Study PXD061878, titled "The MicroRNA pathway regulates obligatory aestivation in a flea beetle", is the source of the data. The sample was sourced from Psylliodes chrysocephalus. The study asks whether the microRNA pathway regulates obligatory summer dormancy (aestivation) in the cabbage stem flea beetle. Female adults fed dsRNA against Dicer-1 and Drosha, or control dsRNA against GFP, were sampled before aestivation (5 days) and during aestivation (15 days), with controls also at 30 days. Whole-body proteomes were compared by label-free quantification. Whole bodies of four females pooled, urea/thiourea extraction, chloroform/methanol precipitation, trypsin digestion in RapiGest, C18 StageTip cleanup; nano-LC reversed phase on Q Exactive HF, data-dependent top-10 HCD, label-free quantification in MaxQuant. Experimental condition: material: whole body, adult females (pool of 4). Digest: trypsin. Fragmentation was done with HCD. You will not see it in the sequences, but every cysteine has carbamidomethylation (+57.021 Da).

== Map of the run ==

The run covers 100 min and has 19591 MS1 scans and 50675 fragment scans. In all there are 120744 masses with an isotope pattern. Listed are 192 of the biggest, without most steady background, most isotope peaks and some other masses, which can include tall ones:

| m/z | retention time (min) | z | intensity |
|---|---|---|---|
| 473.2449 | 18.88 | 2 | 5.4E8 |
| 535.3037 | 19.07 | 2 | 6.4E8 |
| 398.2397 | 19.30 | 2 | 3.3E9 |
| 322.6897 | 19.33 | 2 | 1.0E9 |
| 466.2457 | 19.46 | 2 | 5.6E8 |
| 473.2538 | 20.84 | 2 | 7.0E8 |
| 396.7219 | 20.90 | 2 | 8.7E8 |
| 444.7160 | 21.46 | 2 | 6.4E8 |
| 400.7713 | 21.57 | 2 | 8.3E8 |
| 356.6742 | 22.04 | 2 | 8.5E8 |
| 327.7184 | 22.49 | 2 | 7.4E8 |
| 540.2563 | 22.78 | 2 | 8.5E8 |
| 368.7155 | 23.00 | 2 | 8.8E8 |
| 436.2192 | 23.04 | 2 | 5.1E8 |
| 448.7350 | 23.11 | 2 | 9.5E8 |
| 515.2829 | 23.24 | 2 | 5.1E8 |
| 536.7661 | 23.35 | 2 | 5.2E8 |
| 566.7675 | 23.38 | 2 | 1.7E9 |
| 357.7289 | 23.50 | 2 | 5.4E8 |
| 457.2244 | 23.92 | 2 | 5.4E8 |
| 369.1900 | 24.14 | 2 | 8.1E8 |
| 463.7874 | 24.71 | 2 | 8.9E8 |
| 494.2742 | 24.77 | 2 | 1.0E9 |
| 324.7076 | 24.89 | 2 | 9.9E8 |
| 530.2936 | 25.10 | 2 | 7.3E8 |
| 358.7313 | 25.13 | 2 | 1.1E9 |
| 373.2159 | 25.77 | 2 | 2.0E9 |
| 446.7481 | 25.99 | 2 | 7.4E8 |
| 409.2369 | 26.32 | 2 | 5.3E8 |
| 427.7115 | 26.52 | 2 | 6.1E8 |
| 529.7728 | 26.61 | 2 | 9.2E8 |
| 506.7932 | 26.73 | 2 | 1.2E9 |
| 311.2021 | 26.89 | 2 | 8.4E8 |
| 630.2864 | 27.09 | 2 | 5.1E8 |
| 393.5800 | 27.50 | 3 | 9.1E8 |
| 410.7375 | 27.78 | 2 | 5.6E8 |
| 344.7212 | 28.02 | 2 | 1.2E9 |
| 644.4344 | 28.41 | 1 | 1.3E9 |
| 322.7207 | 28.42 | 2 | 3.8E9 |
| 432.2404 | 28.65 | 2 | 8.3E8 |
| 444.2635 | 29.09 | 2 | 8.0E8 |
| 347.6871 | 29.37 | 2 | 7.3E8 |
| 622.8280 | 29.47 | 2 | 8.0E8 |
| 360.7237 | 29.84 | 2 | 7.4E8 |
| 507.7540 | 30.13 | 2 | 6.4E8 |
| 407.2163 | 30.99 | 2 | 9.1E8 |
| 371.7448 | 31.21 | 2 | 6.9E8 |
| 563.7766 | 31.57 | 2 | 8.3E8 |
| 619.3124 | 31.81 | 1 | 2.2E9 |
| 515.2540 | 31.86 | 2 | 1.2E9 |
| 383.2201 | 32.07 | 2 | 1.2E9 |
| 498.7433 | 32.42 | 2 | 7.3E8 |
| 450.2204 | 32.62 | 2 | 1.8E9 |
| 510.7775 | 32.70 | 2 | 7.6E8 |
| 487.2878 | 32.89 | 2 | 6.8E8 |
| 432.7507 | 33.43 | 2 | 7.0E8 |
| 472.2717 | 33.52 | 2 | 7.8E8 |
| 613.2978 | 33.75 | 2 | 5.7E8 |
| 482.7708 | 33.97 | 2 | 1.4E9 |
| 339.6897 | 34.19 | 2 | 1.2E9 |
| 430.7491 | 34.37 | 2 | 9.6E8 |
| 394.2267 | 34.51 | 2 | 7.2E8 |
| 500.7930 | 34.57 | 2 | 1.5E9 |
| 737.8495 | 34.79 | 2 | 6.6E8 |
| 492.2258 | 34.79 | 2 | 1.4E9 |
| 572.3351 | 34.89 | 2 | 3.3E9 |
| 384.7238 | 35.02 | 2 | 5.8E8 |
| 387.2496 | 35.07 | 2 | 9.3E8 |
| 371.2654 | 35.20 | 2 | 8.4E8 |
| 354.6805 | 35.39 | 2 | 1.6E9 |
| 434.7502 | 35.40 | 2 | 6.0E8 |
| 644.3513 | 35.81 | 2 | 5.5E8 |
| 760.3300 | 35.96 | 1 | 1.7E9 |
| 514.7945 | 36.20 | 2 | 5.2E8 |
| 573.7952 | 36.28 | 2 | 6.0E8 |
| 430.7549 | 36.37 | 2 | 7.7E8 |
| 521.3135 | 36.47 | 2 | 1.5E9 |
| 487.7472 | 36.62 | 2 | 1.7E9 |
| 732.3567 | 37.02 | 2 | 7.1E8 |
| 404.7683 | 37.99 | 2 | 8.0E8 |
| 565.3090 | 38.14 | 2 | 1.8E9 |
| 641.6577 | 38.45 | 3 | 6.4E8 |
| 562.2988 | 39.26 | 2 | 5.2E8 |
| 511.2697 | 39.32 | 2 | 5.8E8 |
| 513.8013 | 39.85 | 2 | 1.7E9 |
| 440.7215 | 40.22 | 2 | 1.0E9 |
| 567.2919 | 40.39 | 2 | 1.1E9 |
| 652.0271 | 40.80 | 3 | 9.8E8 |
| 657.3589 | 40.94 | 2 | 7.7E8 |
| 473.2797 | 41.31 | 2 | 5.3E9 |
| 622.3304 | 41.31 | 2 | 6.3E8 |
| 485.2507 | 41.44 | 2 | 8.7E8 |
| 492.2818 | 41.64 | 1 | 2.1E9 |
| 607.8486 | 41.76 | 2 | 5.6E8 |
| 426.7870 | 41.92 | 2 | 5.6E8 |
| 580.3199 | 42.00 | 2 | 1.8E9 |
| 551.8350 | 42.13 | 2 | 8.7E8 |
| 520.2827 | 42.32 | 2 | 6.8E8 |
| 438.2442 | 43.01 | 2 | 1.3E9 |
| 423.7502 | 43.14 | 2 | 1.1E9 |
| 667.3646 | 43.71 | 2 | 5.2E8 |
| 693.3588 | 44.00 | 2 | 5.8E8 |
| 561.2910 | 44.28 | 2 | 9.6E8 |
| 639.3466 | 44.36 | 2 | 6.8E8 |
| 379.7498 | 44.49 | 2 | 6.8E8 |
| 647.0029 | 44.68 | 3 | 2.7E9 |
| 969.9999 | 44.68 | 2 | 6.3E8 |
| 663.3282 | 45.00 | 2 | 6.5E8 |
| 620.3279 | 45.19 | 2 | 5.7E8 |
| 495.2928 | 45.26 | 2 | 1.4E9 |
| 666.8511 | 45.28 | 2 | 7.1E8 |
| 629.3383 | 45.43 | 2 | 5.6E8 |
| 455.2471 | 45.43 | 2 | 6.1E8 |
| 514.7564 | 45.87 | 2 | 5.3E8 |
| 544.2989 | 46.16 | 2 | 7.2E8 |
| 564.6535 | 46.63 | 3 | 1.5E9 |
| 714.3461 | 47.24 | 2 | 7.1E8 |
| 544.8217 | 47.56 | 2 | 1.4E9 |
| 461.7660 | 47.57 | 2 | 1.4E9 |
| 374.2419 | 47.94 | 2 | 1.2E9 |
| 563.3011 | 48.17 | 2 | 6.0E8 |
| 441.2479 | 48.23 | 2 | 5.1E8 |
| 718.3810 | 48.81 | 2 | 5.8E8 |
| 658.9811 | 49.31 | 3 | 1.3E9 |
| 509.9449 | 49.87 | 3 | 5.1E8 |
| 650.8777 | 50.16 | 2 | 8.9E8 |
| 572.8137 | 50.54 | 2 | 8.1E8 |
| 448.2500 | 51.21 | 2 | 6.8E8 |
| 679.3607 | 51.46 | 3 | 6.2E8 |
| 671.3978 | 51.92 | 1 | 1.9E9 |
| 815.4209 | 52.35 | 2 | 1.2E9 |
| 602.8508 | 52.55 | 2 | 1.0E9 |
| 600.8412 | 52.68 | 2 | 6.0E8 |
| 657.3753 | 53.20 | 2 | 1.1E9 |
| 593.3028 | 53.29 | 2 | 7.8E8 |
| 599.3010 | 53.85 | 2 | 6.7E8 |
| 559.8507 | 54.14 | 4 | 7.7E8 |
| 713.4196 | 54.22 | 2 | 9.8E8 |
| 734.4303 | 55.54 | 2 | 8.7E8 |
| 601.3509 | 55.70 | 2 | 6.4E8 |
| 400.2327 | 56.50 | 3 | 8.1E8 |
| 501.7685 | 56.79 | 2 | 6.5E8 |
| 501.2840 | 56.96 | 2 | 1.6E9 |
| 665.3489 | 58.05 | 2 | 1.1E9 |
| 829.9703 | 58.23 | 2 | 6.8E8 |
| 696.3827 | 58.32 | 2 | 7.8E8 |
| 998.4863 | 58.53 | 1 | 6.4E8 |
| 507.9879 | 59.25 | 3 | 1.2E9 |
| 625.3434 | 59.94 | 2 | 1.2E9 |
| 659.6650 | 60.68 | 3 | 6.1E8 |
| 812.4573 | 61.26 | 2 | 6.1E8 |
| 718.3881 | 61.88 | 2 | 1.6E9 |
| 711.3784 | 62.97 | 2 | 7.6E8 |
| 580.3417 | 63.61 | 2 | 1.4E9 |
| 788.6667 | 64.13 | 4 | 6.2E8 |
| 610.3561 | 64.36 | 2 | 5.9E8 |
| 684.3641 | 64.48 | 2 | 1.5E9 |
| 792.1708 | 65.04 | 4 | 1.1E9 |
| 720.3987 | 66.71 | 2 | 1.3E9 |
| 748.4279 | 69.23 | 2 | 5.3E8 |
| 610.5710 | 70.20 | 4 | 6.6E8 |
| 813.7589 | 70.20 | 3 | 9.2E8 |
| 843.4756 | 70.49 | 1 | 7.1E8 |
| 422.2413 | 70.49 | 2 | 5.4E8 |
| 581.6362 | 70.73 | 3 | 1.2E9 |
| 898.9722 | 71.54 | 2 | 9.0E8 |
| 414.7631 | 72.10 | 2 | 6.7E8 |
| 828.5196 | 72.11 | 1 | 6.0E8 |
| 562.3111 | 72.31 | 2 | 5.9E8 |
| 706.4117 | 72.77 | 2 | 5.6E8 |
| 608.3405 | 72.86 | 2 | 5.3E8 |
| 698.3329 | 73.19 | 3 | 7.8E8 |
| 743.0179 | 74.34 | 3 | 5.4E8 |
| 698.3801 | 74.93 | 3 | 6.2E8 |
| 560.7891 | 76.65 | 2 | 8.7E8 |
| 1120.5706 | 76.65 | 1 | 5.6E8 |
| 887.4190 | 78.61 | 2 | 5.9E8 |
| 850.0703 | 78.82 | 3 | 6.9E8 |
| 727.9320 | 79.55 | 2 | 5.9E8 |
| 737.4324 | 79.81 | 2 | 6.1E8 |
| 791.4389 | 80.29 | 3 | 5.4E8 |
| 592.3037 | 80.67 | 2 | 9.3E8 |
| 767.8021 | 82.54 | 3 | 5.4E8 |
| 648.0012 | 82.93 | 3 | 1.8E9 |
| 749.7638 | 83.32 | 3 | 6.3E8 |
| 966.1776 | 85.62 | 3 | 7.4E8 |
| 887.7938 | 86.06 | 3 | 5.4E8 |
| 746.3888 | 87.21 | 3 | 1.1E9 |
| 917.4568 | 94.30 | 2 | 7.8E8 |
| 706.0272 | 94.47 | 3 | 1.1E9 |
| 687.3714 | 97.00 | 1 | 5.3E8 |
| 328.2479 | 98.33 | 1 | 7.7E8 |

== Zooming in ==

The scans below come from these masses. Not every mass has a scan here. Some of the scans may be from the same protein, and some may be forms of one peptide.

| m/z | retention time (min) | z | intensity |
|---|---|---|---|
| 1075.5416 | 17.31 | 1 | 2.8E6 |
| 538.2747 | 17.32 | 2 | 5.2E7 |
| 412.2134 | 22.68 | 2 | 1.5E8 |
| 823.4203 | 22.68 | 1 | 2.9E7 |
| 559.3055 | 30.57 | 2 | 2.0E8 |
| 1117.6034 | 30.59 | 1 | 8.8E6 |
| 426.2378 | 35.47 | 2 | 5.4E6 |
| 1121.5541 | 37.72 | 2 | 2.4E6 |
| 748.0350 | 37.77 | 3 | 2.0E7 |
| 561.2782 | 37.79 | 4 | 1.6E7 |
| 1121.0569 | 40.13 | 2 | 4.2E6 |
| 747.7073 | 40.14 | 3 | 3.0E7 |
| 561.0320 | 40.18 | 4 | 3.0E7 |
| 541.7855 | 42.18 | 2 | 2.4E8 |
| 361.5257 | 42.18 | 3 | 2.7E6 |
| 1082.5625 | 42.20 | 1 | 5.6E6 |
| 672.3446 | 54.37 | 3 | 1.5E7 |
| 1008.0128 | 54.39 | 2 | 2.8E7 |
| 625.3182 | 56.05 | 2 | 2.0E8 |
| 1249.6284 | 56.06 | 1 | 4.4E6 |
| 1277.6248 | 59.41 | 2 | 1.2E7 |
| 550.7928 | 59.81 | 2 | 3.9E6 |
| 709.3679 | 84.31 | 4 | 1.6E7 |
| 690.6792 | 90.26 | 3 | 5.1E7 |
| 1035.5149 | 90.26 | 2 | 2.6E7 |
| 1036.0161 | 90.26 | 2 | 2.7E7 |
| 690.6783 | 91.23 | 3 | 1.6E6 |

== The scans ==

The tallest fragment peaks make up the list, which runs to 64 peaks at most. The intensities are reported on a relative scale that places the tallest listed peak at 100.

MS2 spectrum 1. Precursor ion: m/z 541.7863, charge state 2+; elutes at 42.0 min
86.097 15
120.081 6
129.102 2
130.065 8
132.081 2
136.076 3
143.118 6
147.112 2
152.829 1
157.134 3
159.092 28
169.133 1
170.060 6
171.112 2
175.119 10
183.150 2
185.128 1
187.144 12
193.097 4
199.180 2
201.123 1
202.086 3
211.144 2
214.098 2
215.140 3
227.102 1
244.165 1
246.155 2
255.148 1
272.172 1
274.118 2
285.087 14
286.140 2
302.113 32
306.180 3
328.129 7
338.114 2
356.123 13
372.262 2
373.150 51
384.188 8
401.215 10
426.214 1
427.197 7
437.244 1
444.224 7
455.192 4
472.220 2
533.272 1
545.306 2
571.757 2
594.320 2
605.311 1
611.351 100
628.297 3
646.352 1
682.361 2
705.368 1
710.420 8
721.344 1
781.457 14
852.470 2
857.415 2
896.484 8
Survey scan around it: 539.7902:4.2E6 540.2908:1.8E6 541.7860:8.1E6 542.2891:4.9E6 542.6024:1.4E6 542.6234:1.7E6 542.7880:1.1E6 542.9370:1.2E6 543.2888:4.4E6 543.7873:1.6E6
Top hit: WDAVPIPER (0.99)
Protein: Multifunctional fusion protein (PSYICH_LOCUS15693, A0A9P0GGQ2)
Peak labels:
86.097 → L/I immonium
143.118 → internal AV-28
159.092 → W immonium
171.112 → internal AV
175.119 → y1
183.150 → internal PI-28
211.144 → internal PI
227.102 → internal PE
274.118 → a2
286.140 → internal DAV
302.113 → b2
306.180 → y5^2+
373.150 → b3
384.188 → y3-17
401.215 → y3
444.224 → a4
472.220 → b4
533.272 → p-17^2+
594.320 → y5-17
611.351 → y5
682.361 → b6
710.420 → y6
781.457 → y7
896.484 → y8

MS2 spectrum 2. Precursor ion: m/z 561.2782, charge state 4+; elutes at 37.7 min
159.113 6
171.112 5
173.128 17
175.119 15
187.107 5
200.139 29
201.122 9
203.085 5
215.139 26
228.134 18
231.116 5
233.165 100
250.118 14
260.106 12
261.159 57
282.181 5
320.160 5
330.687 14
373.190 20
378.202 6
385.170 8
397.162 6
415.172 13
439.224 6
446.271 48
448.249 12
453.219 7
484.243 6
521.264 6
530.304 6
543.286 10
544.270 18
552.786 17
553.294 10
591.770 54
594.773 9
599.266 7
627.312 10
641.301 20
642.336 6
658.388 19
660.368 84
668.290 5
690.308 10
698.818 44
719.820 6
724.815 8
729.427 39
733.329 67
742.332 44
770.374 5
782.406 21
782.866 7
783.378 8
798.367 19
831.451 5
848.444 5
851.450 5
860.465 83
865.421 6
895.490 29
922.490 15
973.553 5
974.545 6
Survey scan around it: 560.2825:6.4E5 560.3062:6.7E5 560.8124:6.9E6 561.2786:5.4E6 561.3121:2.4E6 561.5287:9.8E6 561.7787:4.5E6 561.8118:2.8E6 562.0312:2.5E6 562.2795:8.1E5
Top hit: NYHFVHPTADVDSVVN(+0.98)GTIR (0.90)
Protein: Multifunctional fusion protein (PSYICH_LOCUS15693, A0A9P0GGQ2)
Peak labels:
159.113 → internal SV-28
175.119 → y1
187.107 → internal SV
215.139 → internal TI
250.118 → a2
260.106 → b2-18
330.687 → y6^2+
385.170 → internal PTAD
397.162 → b3-18
415.172 → b3
446.271 → y4
484.243 → internal PTADV
521.264 → internal HFVH
543.286 → y5-18
544.270 → y5-17
591.770 → b10^2+
599.266 → internal PTADVD
641.301 → b11^2+
660.368 → y6
690.308 → b12-17^2+
698.818 → b12^2+
733.329 → b13-18^2+
742.332 → b13^2+
770.374 → a6
782.866 → b14-18^2+
798.367 → b6

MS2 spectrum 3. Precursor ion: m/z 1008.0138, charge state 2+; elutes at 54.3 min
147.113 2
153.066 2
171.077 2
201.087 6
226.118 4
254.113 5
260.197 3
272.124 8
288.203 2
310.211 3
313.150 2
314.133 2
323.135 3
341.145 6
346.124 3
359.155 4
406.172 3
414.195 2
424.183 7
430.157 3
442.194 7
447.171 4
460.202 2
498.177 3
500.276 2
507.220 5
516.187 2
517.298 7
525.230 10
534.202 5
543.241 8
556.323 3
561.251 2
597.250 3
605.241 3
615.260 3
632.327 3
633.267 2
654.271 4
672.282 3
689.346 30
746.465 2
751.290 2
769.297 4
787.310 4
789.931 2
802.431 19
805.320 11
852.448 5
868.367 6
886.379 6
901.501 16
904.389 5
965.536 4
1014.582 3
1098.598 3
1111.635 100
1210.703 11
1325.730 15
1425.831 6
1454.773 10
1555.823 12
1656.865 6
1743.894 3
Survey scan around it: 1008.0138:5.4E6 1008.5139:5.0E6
Top hit: EAASTTEDVPIVIGDQEIK (0.99)
Protein: Multifunctional fusion protein (PSYICH_LOCUS15693, A0A9P0GGQ2)
Peak labels:
147.113 → y1
201.087 → b2
254.113 → b3-18
260.197 → y2
272.124 → b3
310.211 → internal VPI
341.145 → b4-18
346.124 → internal TED
359.155 → b4
414.195 → internal IGDQ
430.157 → internal GDQE
442.194 → b5-18
447.171 → internal TTED
460.202 → b5
500.276 → y4-17
517.298 → y4
543.241 → b6-18
556.323 → y10^2+
561.251 → b6
632.327 → y5
672.282 → b7-18
689.346 → y6
787.310 → b8-18
802.431 → y7
805.320 → b8
886.379 → b9-18
901.501 → y8
904.389 → b9
1014.582 → y9
1111.635 → y10
1210.703 → y11
1325.730 → y12
1454.773 → y13
1555.823 → y14
1656.865 → y15
1743.894 → y16

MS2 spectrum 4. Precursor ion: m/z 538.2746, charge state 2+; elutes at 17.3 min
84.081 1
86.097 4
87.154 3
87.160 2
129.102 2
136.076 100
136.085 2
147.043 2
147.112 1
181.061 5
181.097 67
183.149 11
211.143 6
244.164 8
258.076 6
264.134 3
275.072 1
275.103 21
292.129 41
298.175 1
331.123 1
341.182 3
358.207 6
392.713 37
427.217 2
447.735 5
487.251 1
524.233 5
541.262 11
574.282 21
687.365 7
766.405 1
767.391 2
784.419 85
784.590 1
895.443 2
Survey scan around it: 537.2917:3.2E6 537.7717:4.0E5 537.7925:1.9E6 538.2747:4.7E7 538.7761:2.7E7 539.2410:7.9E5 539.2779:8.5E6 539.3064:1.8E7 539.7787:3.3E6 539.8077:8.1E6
Top hit: YQPISENPK (0.99)
Protein: Multifunctional fusion protein (PSYICH_LOCUS15693, A0A9P0GGQ2)
Peak labels:
84.081 → K-17 immonium
86.097 → L/I immonium
129.102 → y1-18
136.076 → Y immonium
147.112 → y1
183.149 → internal PI-28
211.143 → internal PI
244.164 → y2
264.134 → a2
275.103 → b2-17
292.129 → b2
298.175 → internal PIS
331.123 → internal SEN
341.182 → y3-17
358.207 → y3
392.713 → y7^2+
427.217 → internal PISE
447.735 → y8-18^2+
487.251 → y4
541.262 → internal PISEN
574.282 → y5
687.365 → y6
766.405 → y7-18
767.391 → y7-17
784.419 → y7
895.443 → y8-17

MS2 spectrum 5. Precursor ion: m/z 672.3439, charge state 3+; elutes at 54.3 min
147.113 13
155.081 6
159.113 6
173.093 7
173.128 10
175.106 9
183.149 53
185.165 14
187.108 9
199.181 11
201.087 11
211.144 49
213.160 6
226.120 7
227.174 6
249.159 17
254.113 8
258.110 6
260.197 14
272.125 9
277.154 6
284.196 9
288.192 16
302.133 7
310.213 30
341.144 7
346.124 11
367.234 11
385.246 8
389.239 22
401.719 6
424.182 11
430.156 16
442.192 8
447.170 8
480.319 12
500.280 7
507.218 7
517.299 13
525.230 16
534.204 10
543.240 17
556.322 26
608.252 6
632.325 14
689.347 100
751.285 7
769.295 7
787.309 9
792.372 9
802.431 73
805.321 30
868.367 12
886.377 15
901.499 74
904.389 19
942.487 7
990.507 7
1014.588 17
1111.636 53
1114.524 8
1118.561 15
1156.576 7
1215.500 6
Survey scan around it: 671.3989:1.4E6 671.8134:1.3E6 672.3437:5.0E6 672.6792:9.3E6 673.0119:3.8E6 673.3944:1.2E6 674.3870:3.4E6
Same neutral mass as scan 3, in a different charge state and at about the same time. Recurring here: that scan's y4, y5, y6, y7, y8, y9, y10 and y10^2+.
Top hit: EAASTTEDVPIVIGDQEIK (0.99)
Protein: Multifunctional fusion protein (PSYICH_LOCUS15693, A0A9P0GGQ2)
Peak labels:
147.113 → y1
173.093 → a2
183.149 → internal PI-28
185.165 → internal IV-28
201.087 → b2
211.144 → internal PI
213.160 → internal IV
254.113 → b3-18
258.110 → internal QE
260.197 → y2
272.125 → b3
310.213 → internal VPI
341.144 → b4-18
346.124 → internal TED
389.239 → y3
401.719 → y7^2+
430.156 → internal GDQE
442.192 → b5-18
447.170 → internal TTED
480.319 → internal PIVIG
517.299 → y4
543.240 → b6-18
556.322 → y10^2+
632.325 → y5
689.347 → y6
787.309 → b8-18
802.431 → y7
805.321 → b8
886.377 → b9-18
901.499 → y8
904.389 → b9
1014.588 → y9
1111.636 → y10
1114.524 → b11

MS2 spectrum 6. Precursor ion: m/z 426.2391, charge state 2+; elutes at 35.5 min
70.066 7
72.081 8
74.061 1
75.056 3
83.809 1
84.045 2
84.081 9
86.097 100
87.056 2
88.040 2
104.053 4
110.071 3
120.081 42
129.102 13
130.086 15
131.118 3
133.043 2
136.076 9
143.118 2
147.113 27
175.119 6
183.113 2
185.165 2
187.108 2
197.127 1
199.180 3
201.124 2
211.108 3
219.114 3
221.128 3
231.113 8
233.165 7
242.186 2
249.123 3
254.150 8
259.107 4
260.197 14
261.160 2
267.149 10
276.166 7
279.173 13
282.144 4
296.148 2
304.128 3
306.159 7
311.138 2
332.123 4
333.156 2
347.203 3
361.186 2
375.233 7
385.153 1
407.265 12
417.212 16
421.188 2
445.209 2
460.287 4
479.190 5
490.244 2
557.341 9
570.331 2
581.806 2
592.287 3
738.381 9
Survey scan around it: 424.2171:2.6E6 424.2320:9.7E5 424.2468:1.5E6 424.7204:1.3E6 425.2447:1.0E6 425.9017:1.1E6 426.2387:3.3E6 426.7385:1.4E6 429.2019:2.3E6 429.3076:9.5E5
Top hit: LN(-17.03)AYFLK (0.75); alternatively something unlisted (0.25)
Protein: Multifunctional fusion protein (PSYICH_LOCUS15693, A0A9P0GGQ2), if the peptide is right
Peak labels:
84.081 → K-17 immonium
86.097 → L/I immonium
120.081 → F immonium
129.102 → y1-18
130.086 → y1-17
136.076 → Y immonium
147.113 → y1
183.113 → a2
211.108 → b2
233.165 → internal FL-28
242.186 → y2-18
254.150 → a3
260.197 → y2
261.160 → internal FL
282.144 → b3
311.138 → internal YF
332.123 → internal N(-17.03)AY
361.186 → y6-17^2+
407.265 → y3
417.212 → a4
445.209 → b4
479.190 → internal N(-17.03)AYF
570.331 → y4
738.381 → y6

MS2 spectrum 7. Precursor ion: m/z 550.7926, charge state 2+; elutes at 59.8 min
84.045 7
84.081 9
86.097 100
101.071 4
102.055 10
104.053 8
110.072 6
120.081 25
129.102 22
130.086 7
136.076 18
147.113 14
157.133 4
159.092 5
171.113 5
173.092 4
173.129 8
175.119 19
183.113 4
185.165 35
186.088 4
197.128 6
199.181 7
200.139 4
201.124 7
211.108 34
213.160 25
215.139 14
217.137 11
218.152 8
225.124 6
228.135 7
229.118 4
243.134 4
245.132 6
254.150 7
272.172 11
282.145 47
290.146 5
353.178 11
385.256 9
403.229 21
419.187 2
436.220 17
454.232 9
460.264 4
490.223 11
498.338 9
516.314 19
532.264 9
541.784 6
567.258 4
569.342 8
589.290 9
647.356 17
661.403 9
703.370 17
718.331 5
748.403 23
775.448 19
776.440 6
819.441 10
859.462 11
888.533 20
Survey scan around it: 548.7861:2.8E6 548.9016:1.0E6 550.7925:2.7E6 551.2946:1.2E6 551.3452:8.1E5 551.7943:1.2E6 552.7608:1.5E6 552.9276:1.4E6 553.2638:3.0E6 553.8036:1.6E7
Top hit: LN(-17.03)AATMLGQAK (0.65); alternatively something unlisted (0.35)
Protein: Multifunctional fusion protein (PSYICH_LOCUS15693, A0A9P0GGQ2), if the peptide is right
Peak labels:
84.045 → Q-17 immonium
84.081 → K-17 immonium
86.097 → L/I immonium
101.071 → Q immonium
104.053 → M immonium
129.102 → y1-18
130.086 → y1-17
147.113 → y1
171.113 → internal LG
173.092 → internal AT
183.113 → a2
186.088 → internal GQ
200.139 → y2-18
201.124 → y2-17
211.108 → b2
217.137 → internal ML-28
218.152 → y2
245.132 → internal ML
254.150 → a3
282.145 → b3
403.229 → y4
436.220 → b5-18
454.232 → b5
516.314 → y5
541.784 → p-18^2+
567.258 → b6-18
647.356 → y6
748.403 → y7
819.441 → y8

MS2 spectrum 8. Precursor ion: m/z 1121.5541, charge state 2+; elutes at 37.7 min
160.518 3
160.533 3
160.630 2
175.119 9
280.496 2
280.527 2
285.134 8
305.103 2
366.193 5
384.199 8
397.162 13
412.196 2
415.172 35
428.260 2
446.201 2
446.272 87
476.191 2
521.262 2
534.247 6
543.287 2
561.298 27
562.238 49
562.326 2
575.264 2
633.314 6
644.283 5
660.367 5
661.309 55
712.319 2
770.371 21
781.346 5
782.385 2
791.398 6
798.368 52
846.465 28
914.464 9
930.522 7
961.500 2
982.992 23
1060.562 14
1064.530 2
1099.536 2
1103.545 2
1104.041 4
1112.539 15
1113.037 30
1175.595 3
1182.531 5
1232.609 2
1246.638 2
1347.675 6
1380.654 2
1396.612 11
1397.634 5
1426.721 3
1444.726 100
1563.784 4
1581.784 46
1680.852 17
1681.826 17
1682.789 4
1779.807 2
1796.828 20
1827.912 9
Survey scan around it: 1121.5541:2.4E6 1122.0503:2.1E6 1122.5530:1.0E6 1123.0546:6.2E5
Same neutral mass as scan 2, at another charge and at about the same time. Shared peaks include scan 2's b3, b6, y1, y4 and y6.
Top hit: NYHFVHPTADVDSVVN(+0.98)GTIR (0.99)
Protein: Multifunctional fusion protein (PSYICH_LOCUS15693, A0A9P0GGQ2)
Peak labels:
175.119 → y1
285.134 → internal HF
397.162 → b3-18
415.172 → b3
428.260 → y4-18
446.272 → y4
521.262 → internal HFVH
534.247 → a4
543.287 → y5-18
561.298 → y5
562.238 → b4
633.314 → a5
644.283 → b5-17
660.367 → y6
661.309 → b5
770.371 → a6
781.346 → b6-17
782.385 → y15-18^2+
791.398 → y15^2+
798.368 → b6
846.465 → y8
914.464 → y17^2+
961.500 → y9
982.992 → y18^2+
1060.562 → y10
1064.530 → y19^2+
1112.539 → p-18^2+
1113.037 → p-17^2+
1175.595 → y11
1182.531 → b10
1347.675 → y13
1426.721 → y14-18
1444.726 → y14
1563.784 → y15-18
1581.784 → y15
1680.852 → y16
1779.807 → b16-17
1796.828 → b16
1827.912 → y17

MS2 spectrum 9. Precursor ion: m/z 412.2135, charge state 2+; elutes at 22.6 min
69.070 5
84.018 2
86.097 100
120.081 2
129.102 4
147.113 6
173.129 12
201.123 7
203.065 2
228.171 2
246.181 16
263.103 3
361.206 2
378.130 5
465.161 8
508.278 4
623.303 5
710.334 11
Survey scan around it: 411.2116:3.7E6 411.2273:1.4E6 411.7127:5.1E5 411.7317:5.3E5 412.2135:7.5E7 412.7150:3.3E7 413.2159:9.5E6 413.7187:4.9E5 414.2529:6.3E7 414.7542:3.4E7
Top hit: ISDFDVK (0.99)
Protein: Multifunctional fusion protein (PSYICH_LOCUS15693, A0A9P0GGQ2)
Peak labels:
86.097 → L/I immonium
120.081 → F immonium
129.102 → y1-18
147.113 → y1
173.129 → a2
201.123 → b2
203.065 → internal SD
228.171 → y2-18
246.181 → y2
263.103 → internal DF
361.206 → y3
378.130 → internal DFD
465.161 → internal SDFD
508.278 → y4
623.303 → y5
710.334 → y6

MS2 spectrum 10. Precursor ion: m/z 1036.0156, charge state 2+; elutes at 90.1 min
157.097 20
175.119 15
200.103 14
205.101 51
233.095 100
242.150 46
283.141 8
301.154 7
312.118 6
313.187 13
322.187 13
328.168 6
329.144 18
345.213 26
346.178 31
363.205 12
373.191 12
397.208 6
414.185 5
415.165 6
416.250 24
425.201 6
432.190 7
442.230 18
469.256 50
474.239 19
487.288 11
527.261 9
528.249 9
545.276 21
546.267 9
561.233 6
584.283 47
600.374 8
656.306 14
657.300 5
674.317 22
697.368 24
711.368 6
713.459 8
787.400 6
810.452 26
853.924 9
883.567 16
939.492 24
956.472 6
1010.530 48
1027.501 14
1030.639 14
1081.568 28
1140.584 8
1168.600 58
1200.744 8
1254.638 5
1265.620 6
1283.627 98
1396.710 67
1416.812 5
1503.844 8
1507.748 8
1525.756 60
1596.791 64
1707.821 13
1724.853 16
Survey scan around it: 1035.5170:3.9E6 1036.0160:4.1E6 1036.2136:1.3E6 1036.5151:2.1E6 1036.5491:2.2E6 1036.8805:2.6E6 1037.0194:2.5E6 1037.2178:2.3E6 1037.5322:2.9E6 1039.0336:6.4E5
Top hit: TMIQAEIDSAAELIDFFR at M+1 (0.99)
Protein: Multifunctional fusion protein (PSYICH_LOCUS15693, A0A9P0GGQ2)
Peak labels:
175.119 → y1
200.103 → internal QA
205.101 → a2
233.095 → b2
242.150 → internal IQ
313.187 → internal IQA
322.187 → y2
328.168 → b3-18
329.144 → internal QAE
346.178 → b3
373.191 → internal MIQ
442.230 → internal IQAE
469.256 → y3
474.239 → b4
527.261 → b5-18
528.249 → b5-17
545.276 → b5
584.283 → y4
656.306 → b6-18
674.317 → b6
697.368 → y5
787.400 → b7
810.452 → y6
853.924 → y15-18^2+
939.492 → y7
1010.530 → y8
1081.568 → y9
1168.600 → y10
1265.620 → y11-18
1283.627 → y11
1396.710 → y12
1507.748 → y13-18
1525.756 → y13
1596.791 → y14
1707.821 → y15-17
1724.853 → y15

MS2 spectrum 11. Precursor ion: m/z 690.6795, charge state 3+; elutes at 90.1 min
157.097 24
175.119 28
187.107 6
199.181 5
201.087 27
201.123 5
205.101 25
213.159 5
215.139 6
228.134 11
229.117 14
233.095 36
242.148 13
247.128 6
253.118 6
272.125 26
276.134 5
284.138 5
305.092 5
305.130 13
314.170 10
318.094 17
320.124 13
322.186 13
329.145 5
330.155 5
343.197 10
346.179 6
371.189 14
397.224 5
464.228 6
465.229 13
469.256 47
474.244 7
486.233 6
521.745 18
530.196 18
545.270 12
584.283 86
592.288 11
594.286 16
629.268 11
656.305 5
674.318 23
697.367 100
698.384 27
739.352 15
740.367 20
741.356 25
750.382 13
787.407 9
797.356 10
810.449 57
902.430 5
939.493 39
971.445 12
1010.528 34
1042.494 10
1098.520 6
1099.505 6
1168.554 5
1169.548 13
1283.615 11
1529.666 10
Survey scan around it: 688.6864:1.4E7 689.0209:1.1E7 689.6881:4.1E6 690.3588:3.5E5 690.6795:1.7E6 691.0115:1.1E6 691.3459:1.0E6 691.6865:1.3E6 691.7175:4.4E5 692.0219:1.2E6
Top hit: TMIQAEIDSAAELIDFFR (0.99)
Protein: Multifunctional fusion protein (PSYICH_LOCUS15693, A0A9P0GGQ2)
Peak labels:
175.119 → y1
201.087 → internal AE
201.123 → internal ID-28
205.101 → a2
229.117 → internal ID
233.095 → b2
242.148 → internal IQ
272.125 → internal AAE
314.170 → internal AEI
322.186 → y2
329.145 → internal QAE
346.179 → b3
469.256 → y3
474.244 → b4
545.270 → b5
584.283 → y4
656.305 → b6-18
674.318 → b6
697.367 → y5
787.407 → b7
810.449 → y6
902.430 → b8
939.493 → y7
971.445 → b9-18
1010.528 → y8
1042.494 → b10-18
1283.615 → y11

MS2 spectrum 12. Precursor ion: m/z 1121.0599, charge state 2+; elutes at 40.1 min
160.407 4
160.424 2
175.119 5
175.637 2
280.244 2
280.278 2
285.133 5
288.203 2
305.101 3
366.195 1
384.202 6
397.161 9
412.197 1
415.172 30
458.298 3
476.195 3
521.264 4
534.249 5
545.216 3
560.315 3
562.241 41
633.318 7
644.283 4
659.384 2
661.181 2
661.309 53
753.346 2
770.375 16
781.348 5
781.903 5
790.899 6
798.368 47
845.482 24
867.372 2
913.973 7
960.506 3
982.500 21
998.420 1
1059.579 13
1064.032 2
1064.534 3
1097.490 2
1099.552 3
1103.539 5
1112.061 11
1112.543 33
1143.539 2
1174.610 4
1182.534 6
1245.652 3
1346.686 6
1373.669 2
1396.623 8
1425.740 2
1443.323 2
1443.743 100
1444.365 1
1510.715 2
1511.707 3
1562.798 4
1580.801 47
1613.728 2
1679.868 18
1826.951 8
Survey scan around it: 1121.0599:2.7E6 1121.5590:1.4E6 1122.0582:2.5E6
Against scan 2, this peptide measures about 0.98 Da lighter. The peaks in common include scan 2's b3, b6 and y1. Moved by the same mass: that scan's y6 to 659.384.
Top hit: NYHFVHPTADVDSVVNGTIR (0.99)
Protein: Multifunctional fusion protein (PSYICH_LOCUS15693, A0A9P0GGQ2)
Peak labels:
175.119 → y1
285.133 → internal HF
288.203 → y2
384.202 → internal HFV
397.161 → b3-18
415.172 → b3
521.264 → internal HFVH
534.249 → a4
545.216 → b4-17
560.315 → y5
562.241 → b4
633.318 → a5
644.283 → b5-17
659.384 → y6
661.309 → b5
770.375 → a6
781.348 → b6-17
781.903 → y15-18^2+
790.899 → y15^2+
798.368 → b6
845.482 → y8
913.973 → y17^2+
960.506 → y9
982.500 → y18^2+
1059.579 → y10
1064.032 → y19^2+
1064.534 → y19^2+ isotope
1112.543 → p-17^2+
1174.610 → y11
1182.534 → b10
1245.652 → y12
1346.686 → y13
1396.623 → b12
1425.740 → y14-18
1443.743 → y14
1562.798 → y15-18
1580.801 → y15
1679.868 → y16
1826.951 → y17

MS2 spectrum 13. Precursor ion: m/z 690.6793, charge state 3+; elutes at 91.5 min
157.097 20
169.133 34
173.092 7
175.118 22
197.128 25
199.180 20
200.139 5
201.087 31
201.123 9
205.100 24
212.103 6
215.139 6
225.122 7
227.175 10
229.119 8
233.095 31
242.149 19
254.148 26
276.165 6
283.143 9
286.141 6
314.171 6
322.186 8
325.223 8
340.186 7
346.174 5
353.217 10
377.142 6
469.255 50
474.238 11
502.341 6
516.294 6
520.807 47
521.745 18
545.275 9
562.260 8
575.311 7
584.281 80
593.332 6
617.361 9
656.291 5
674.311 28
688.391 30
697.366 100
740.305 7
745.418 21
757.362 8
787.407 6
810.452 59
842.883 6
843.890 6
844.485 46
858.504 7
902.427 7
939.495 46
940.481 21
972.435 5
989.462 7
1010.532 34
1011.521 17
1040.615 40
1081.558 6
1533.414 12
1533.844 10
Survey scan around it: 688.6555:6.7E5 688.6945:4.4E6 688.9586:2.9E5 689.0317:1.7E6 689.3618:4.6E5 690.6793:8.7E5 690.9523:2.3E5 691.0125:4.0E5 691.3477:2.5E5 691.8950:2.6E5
Same precursor as scan 11. Shared peaks include scan 11's y1, y2, y3, y4, y5, y6, y7 and y8.
Top hit: TMIQAEIDSAAELIDFFR (0.99)
Protein: Multifunctional fusion protein (PSYICH_LOCUS15693, A0A9P0GGQ2)
Peak labels:
173.092 → internal AE-28
175.118 → y1
199.180 → internal LI-28
201.087 → internal AE
201.123 → internal ID-28
205.100 → a2
227.175 → internal LI
229.119 → internal ID
233.095 → b2
242.149 → internal IQ
314.171 → internal AEI
322.186 → y2
340.186 → y5-18^2+
346.174 → b3
469.255 → y3
474.238 → b4
545.275 → b5
584.281 → y4
674.311 → b6
697.366 → y5
787.407 → b7
810.452 → y6
902.427 → b8
939.495 → y7
972.435 → b9-17
989.462 → b9
1010.532 → y8
1081.558 → y9

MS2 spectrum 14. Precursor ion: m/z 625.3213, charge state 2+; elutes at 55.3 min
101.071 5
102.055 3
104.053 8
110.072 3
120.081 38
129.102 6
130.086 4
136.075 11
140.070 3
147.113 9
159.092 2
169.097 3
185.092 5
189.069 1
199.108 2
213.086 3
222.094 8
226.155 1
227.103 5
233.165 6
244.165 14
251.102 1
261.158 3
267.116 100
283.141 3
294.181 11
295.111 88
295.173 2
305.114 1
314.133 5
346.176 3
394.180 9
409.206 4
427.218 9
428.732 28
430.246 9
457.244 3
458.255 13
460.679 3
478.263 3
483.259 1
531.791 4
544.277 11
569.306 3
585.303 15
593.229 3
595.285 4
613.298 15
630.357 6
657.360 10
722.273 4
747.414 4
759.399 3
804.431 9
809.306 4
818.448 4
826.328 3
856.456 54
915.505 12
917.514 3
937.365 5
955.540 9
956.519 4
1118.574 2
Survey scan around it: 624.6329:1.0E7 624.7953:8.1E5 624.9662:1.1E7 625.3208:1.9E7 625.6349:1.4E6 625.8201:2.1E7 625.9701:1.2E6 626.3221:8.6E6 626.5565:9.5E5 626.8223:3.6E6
Top hit: MYVPESLWPK (0.99)
Protein: Multifunctional fusion protein (PSYICH_LOCUS15693, A0A9P0GGQ2)
Peak labels:
102.055 → E immonium
104.053 → M immonium
129.102 → y1-18
130.086 → y1-17
136.075 → Y immonium
147.113 → y1
159.092 → W immonium
199.108 → internal PE-28
226.155 → y2-18
227.103 → internal PE
244.165 → y2
267.116 → a2
295.111 → b2
314.133 → internal PES
394.180 → b3
427.218 → internal PESL
428.732 → y7^2+
430.246 → y3
478.263 → y8^2+
613.298 → internal PESLW
630.357 → y5
759.399 → y6
856.456 → y7
955.540 → y8
1118.574 → y9
Looks chimeric with: ETQDHESQLFLSYFK/3 at m/z 624.63, with y2 294.181, y3 457.244, y4 544.277, y5 657.360, y6 804.431, y7 917.514

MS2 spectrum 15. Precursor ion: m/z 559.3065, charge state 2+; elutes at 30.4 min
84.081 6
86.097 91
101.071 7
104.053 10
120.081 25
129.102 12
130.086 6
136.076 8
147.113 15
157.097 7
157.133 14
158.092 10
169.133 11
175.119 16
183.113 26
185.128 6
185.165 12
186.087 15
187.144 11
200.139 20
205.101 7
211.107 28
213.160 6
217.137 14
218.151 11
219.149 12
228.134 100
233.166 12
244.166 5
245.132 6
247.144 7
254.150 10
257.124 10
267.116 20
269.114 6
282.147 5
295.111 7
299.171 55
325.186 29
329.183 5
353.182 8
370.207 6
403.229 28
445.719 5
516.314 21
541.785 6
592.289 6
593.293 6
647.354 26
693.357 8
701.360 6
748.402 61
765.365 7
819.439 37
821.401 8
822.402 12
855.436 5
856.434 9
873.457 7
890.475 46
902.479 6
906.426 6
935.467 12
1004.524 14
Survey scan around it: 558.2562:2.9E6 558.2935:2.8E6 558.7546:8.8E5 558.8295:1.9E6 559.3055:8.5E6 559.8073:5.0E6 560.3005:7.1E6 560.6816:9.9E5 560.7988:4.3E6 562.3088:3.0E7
Top hit: LNAATMLGQAK (0.99)
Protein: Multifunctional fusion protein (PSYICH_LOCUS15693, A0A9P0GGQ2)
Peak labels:
84.081 → K-17 immonium
86.097 → L/I immonium
101.071 → Q immonium
104.053 → M immonium
129.102 → y1-18
130.086 → y1-17
147.113 → y1
158.092 → internal NA-28
186.087 → internal NA
200.139 → a2
211.107 → b2-17
217.137 → internal ML-28
218.151 → y2
228.134 → b2
245.132 → internal ML
257.124 → internal NAA
282.147 → b3-17
299.171 → b3
329.183 → y3-17
353.182 → b4-17
370.207 → b4
403.229 → y4
516.314 → y5
647.354 → y6
748.402 → y7
819.439 → y8
873.457 → y9-17
890.475 → y9
1004.524 → y10

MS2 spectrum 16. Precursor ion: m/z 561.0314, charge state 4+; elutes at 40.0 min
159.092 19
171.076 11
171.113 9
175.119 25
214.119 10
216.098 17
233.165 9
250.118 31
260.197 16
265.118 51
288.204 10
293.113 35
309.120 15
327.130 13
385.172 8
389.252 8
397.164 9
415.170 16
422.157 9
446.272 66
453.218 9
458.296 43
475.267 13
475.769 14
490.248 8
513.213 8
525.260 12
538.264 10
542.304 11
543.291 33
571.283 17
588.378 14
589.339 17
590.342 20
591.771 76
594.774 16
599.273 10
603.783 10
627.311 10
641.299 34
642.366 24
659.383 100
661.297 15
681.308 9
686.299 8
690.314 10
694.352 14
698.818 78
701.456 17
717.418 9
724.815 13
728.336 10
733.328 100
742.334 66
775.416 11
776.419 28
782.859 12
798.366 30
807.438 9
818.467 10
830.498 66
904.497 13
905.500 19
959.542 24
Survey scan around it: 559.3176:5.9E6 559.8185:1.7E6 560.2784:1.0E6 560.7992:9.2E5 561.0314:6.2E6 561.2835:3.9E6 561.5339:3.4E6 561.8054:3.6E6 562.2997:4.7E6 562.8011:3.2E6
Same neutral mass as scan 12, at another charge and at about the same time. Shared peaks include scan 12's b3, b6, y1, y2 and y6.
Top hit: NYHFVHPTADVDSVVNGTIR (0.99)
Protein: Multifunctional fusion protein (PSYICH_LOCUS15693, A0A9P0GGQ2)
Peak labels:
175.119 → y1
214.119 → internal VN
250.118 → a2
288.204 → y2
385.172 → internal PTAD
389.252 → y3
397.164 → b3-18
415.170 → b3
446.272 → y4
542.304 → y5-18
543.291 → y5-17
591.771 → b10^2+
641.299 → b11^2+
642.366 → y6-17
659.383 → y6
690.314 → b12-17^2+
698.818 → b12^2+
733.328 → b13-18^2+
742.334 → b13^2+
782.859 → b14-18^2+
798.366 → b6

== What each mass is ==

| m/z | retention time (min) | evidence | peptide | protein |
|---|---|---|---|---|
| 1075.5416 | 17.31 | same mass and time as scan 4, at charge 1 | YQPISENPK | Multifunctional fusion protein (A0A9P0GGQ2) |
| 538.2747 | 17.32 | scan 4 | YQPISENPK | Multifunctional fusion protein (A0A9P0GGQ2) |
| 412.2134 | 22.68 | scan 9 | ISDFDVK | Multifunctional fusion protein (A0A9P0GGQ2) |
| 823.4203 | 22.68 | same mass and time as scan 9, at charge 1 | ISDFDVK | Multifunctional fusion protein (A0A9P0GGQ2) |
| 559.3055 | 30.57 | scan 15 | LNAATMLGQAK | Multifunctional fusion protein (A0A9P0GGQ2) |
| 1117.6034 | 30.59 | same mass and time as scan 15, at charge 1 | LNAATMLGQAK | Multifunctional fusion protein (A0A9P0GGQ2) |
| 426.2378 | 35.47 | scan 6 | LN(-17.03)AYFLK (uncertain) | Multifunctional fusion protein (A0A9P0GGQ2), if the peptide is right |
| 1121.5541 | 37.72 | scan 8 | NYHFVHPTADVDSVVN(+0.98)GTIR | Multifunctional fusion protein (A0A9P0GGQ2) |
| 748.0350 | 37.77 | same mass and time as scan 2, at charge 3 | NYHFVHPTADVDSVVN(+0.98)GTIR | Multifunctional fusion protein (A0A9P0GGQ2) |
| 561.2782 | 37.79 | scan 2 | NYHFVHPTADVDSVVN(+0.98)GTIR | Multifunctional fusion protein (A0A9P0GGQ2) |
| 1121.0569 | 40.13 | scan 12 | NYHFVHPTADVDSVVNGTIR | Multifunctional fusion protein (A0A9P0GGQ2) |
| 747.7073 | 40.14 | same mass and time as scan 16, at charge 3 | NYHFVHPTADVDSVVNGTIR | Multifunctional fusion protein (A0A9P0GGQ2) |
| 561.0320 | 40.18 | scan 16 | NYHFVHPTADVDSVVNGTIR | Multifunctional fusion protein (A0A9P0GGQ2) |
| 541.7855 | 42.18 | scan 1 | WDAVPIPER | Multifunctional fusion protein (A0A9P0GGQ2) |
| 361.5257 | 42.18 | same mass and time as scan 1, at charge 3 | WDAVPIPER | Multifunctional fusion protein (A0A9P0GGQ2) |
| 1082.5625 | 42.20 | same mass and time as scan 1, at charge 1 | WDAVPIPER | Multifunctional fusion protein (A0A9P0GGQ2) |
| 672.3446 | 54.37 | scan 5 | EAASTTEDVPIVIGDQEIK | Multifunctional fusion protein (A0A9P0GGQ2) |
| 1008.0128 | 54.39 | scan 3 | EAASTTEDVPIVIGDQEIK | Multifunctional fusion protein (A0A9P0GGQ2) |
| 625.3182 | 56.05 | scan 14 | MYVPESLWPK | Multifunctional fusion protein (A0A9P0GGQ2) |
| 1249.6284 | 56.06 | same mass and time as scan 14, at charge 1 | MYVPESLWPK | Multifunctional fusion protein (A0A9P0GGQ2) |
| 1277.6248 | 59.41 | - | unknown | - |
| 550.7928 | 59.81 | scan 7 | LN(-17.03)AATMLGQAK (uncertain) | Multifunctional fusion protein (A0A9P0GGQ2), if the peptide is right |
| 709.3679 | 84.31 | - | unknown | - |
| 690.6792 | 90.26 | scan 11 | TMIQAEIDSAAELIDFFR | Multifunctional fusion protein (A0A9P0GGQ2) |
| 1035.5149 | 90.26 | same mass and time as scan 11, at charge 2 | TMIQAEIDSAAELIDFFR | Multifunctional fusion protein (A0A9P0GGQ2) |
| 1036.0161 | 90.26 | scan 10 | TMIQAEIDSAAELIDFFR at M+1 | Multifunctional fusion protein (A0A9P0GGQ2) |
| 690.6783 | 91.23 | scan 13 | TMIQAEIDSAAELIDFFR | Multifunctional fusion protein (A0A9P0GGQ2) |

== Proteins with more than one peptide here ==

- Scans 1, 2, 3, 4, 5, 8, 9, 10, 11, 12, 13, 14, 15 and 16: 8 peptides of Multifunctional fusion protein (PSYICH_LOCUS15693, A0A9P0GGQ2). These scans cover residues 30-36, 59-77, 119-127, 146-174, 186-194, 324-343 and 359-368 of its 568 residues. Scans 6 and 7 may belong here too.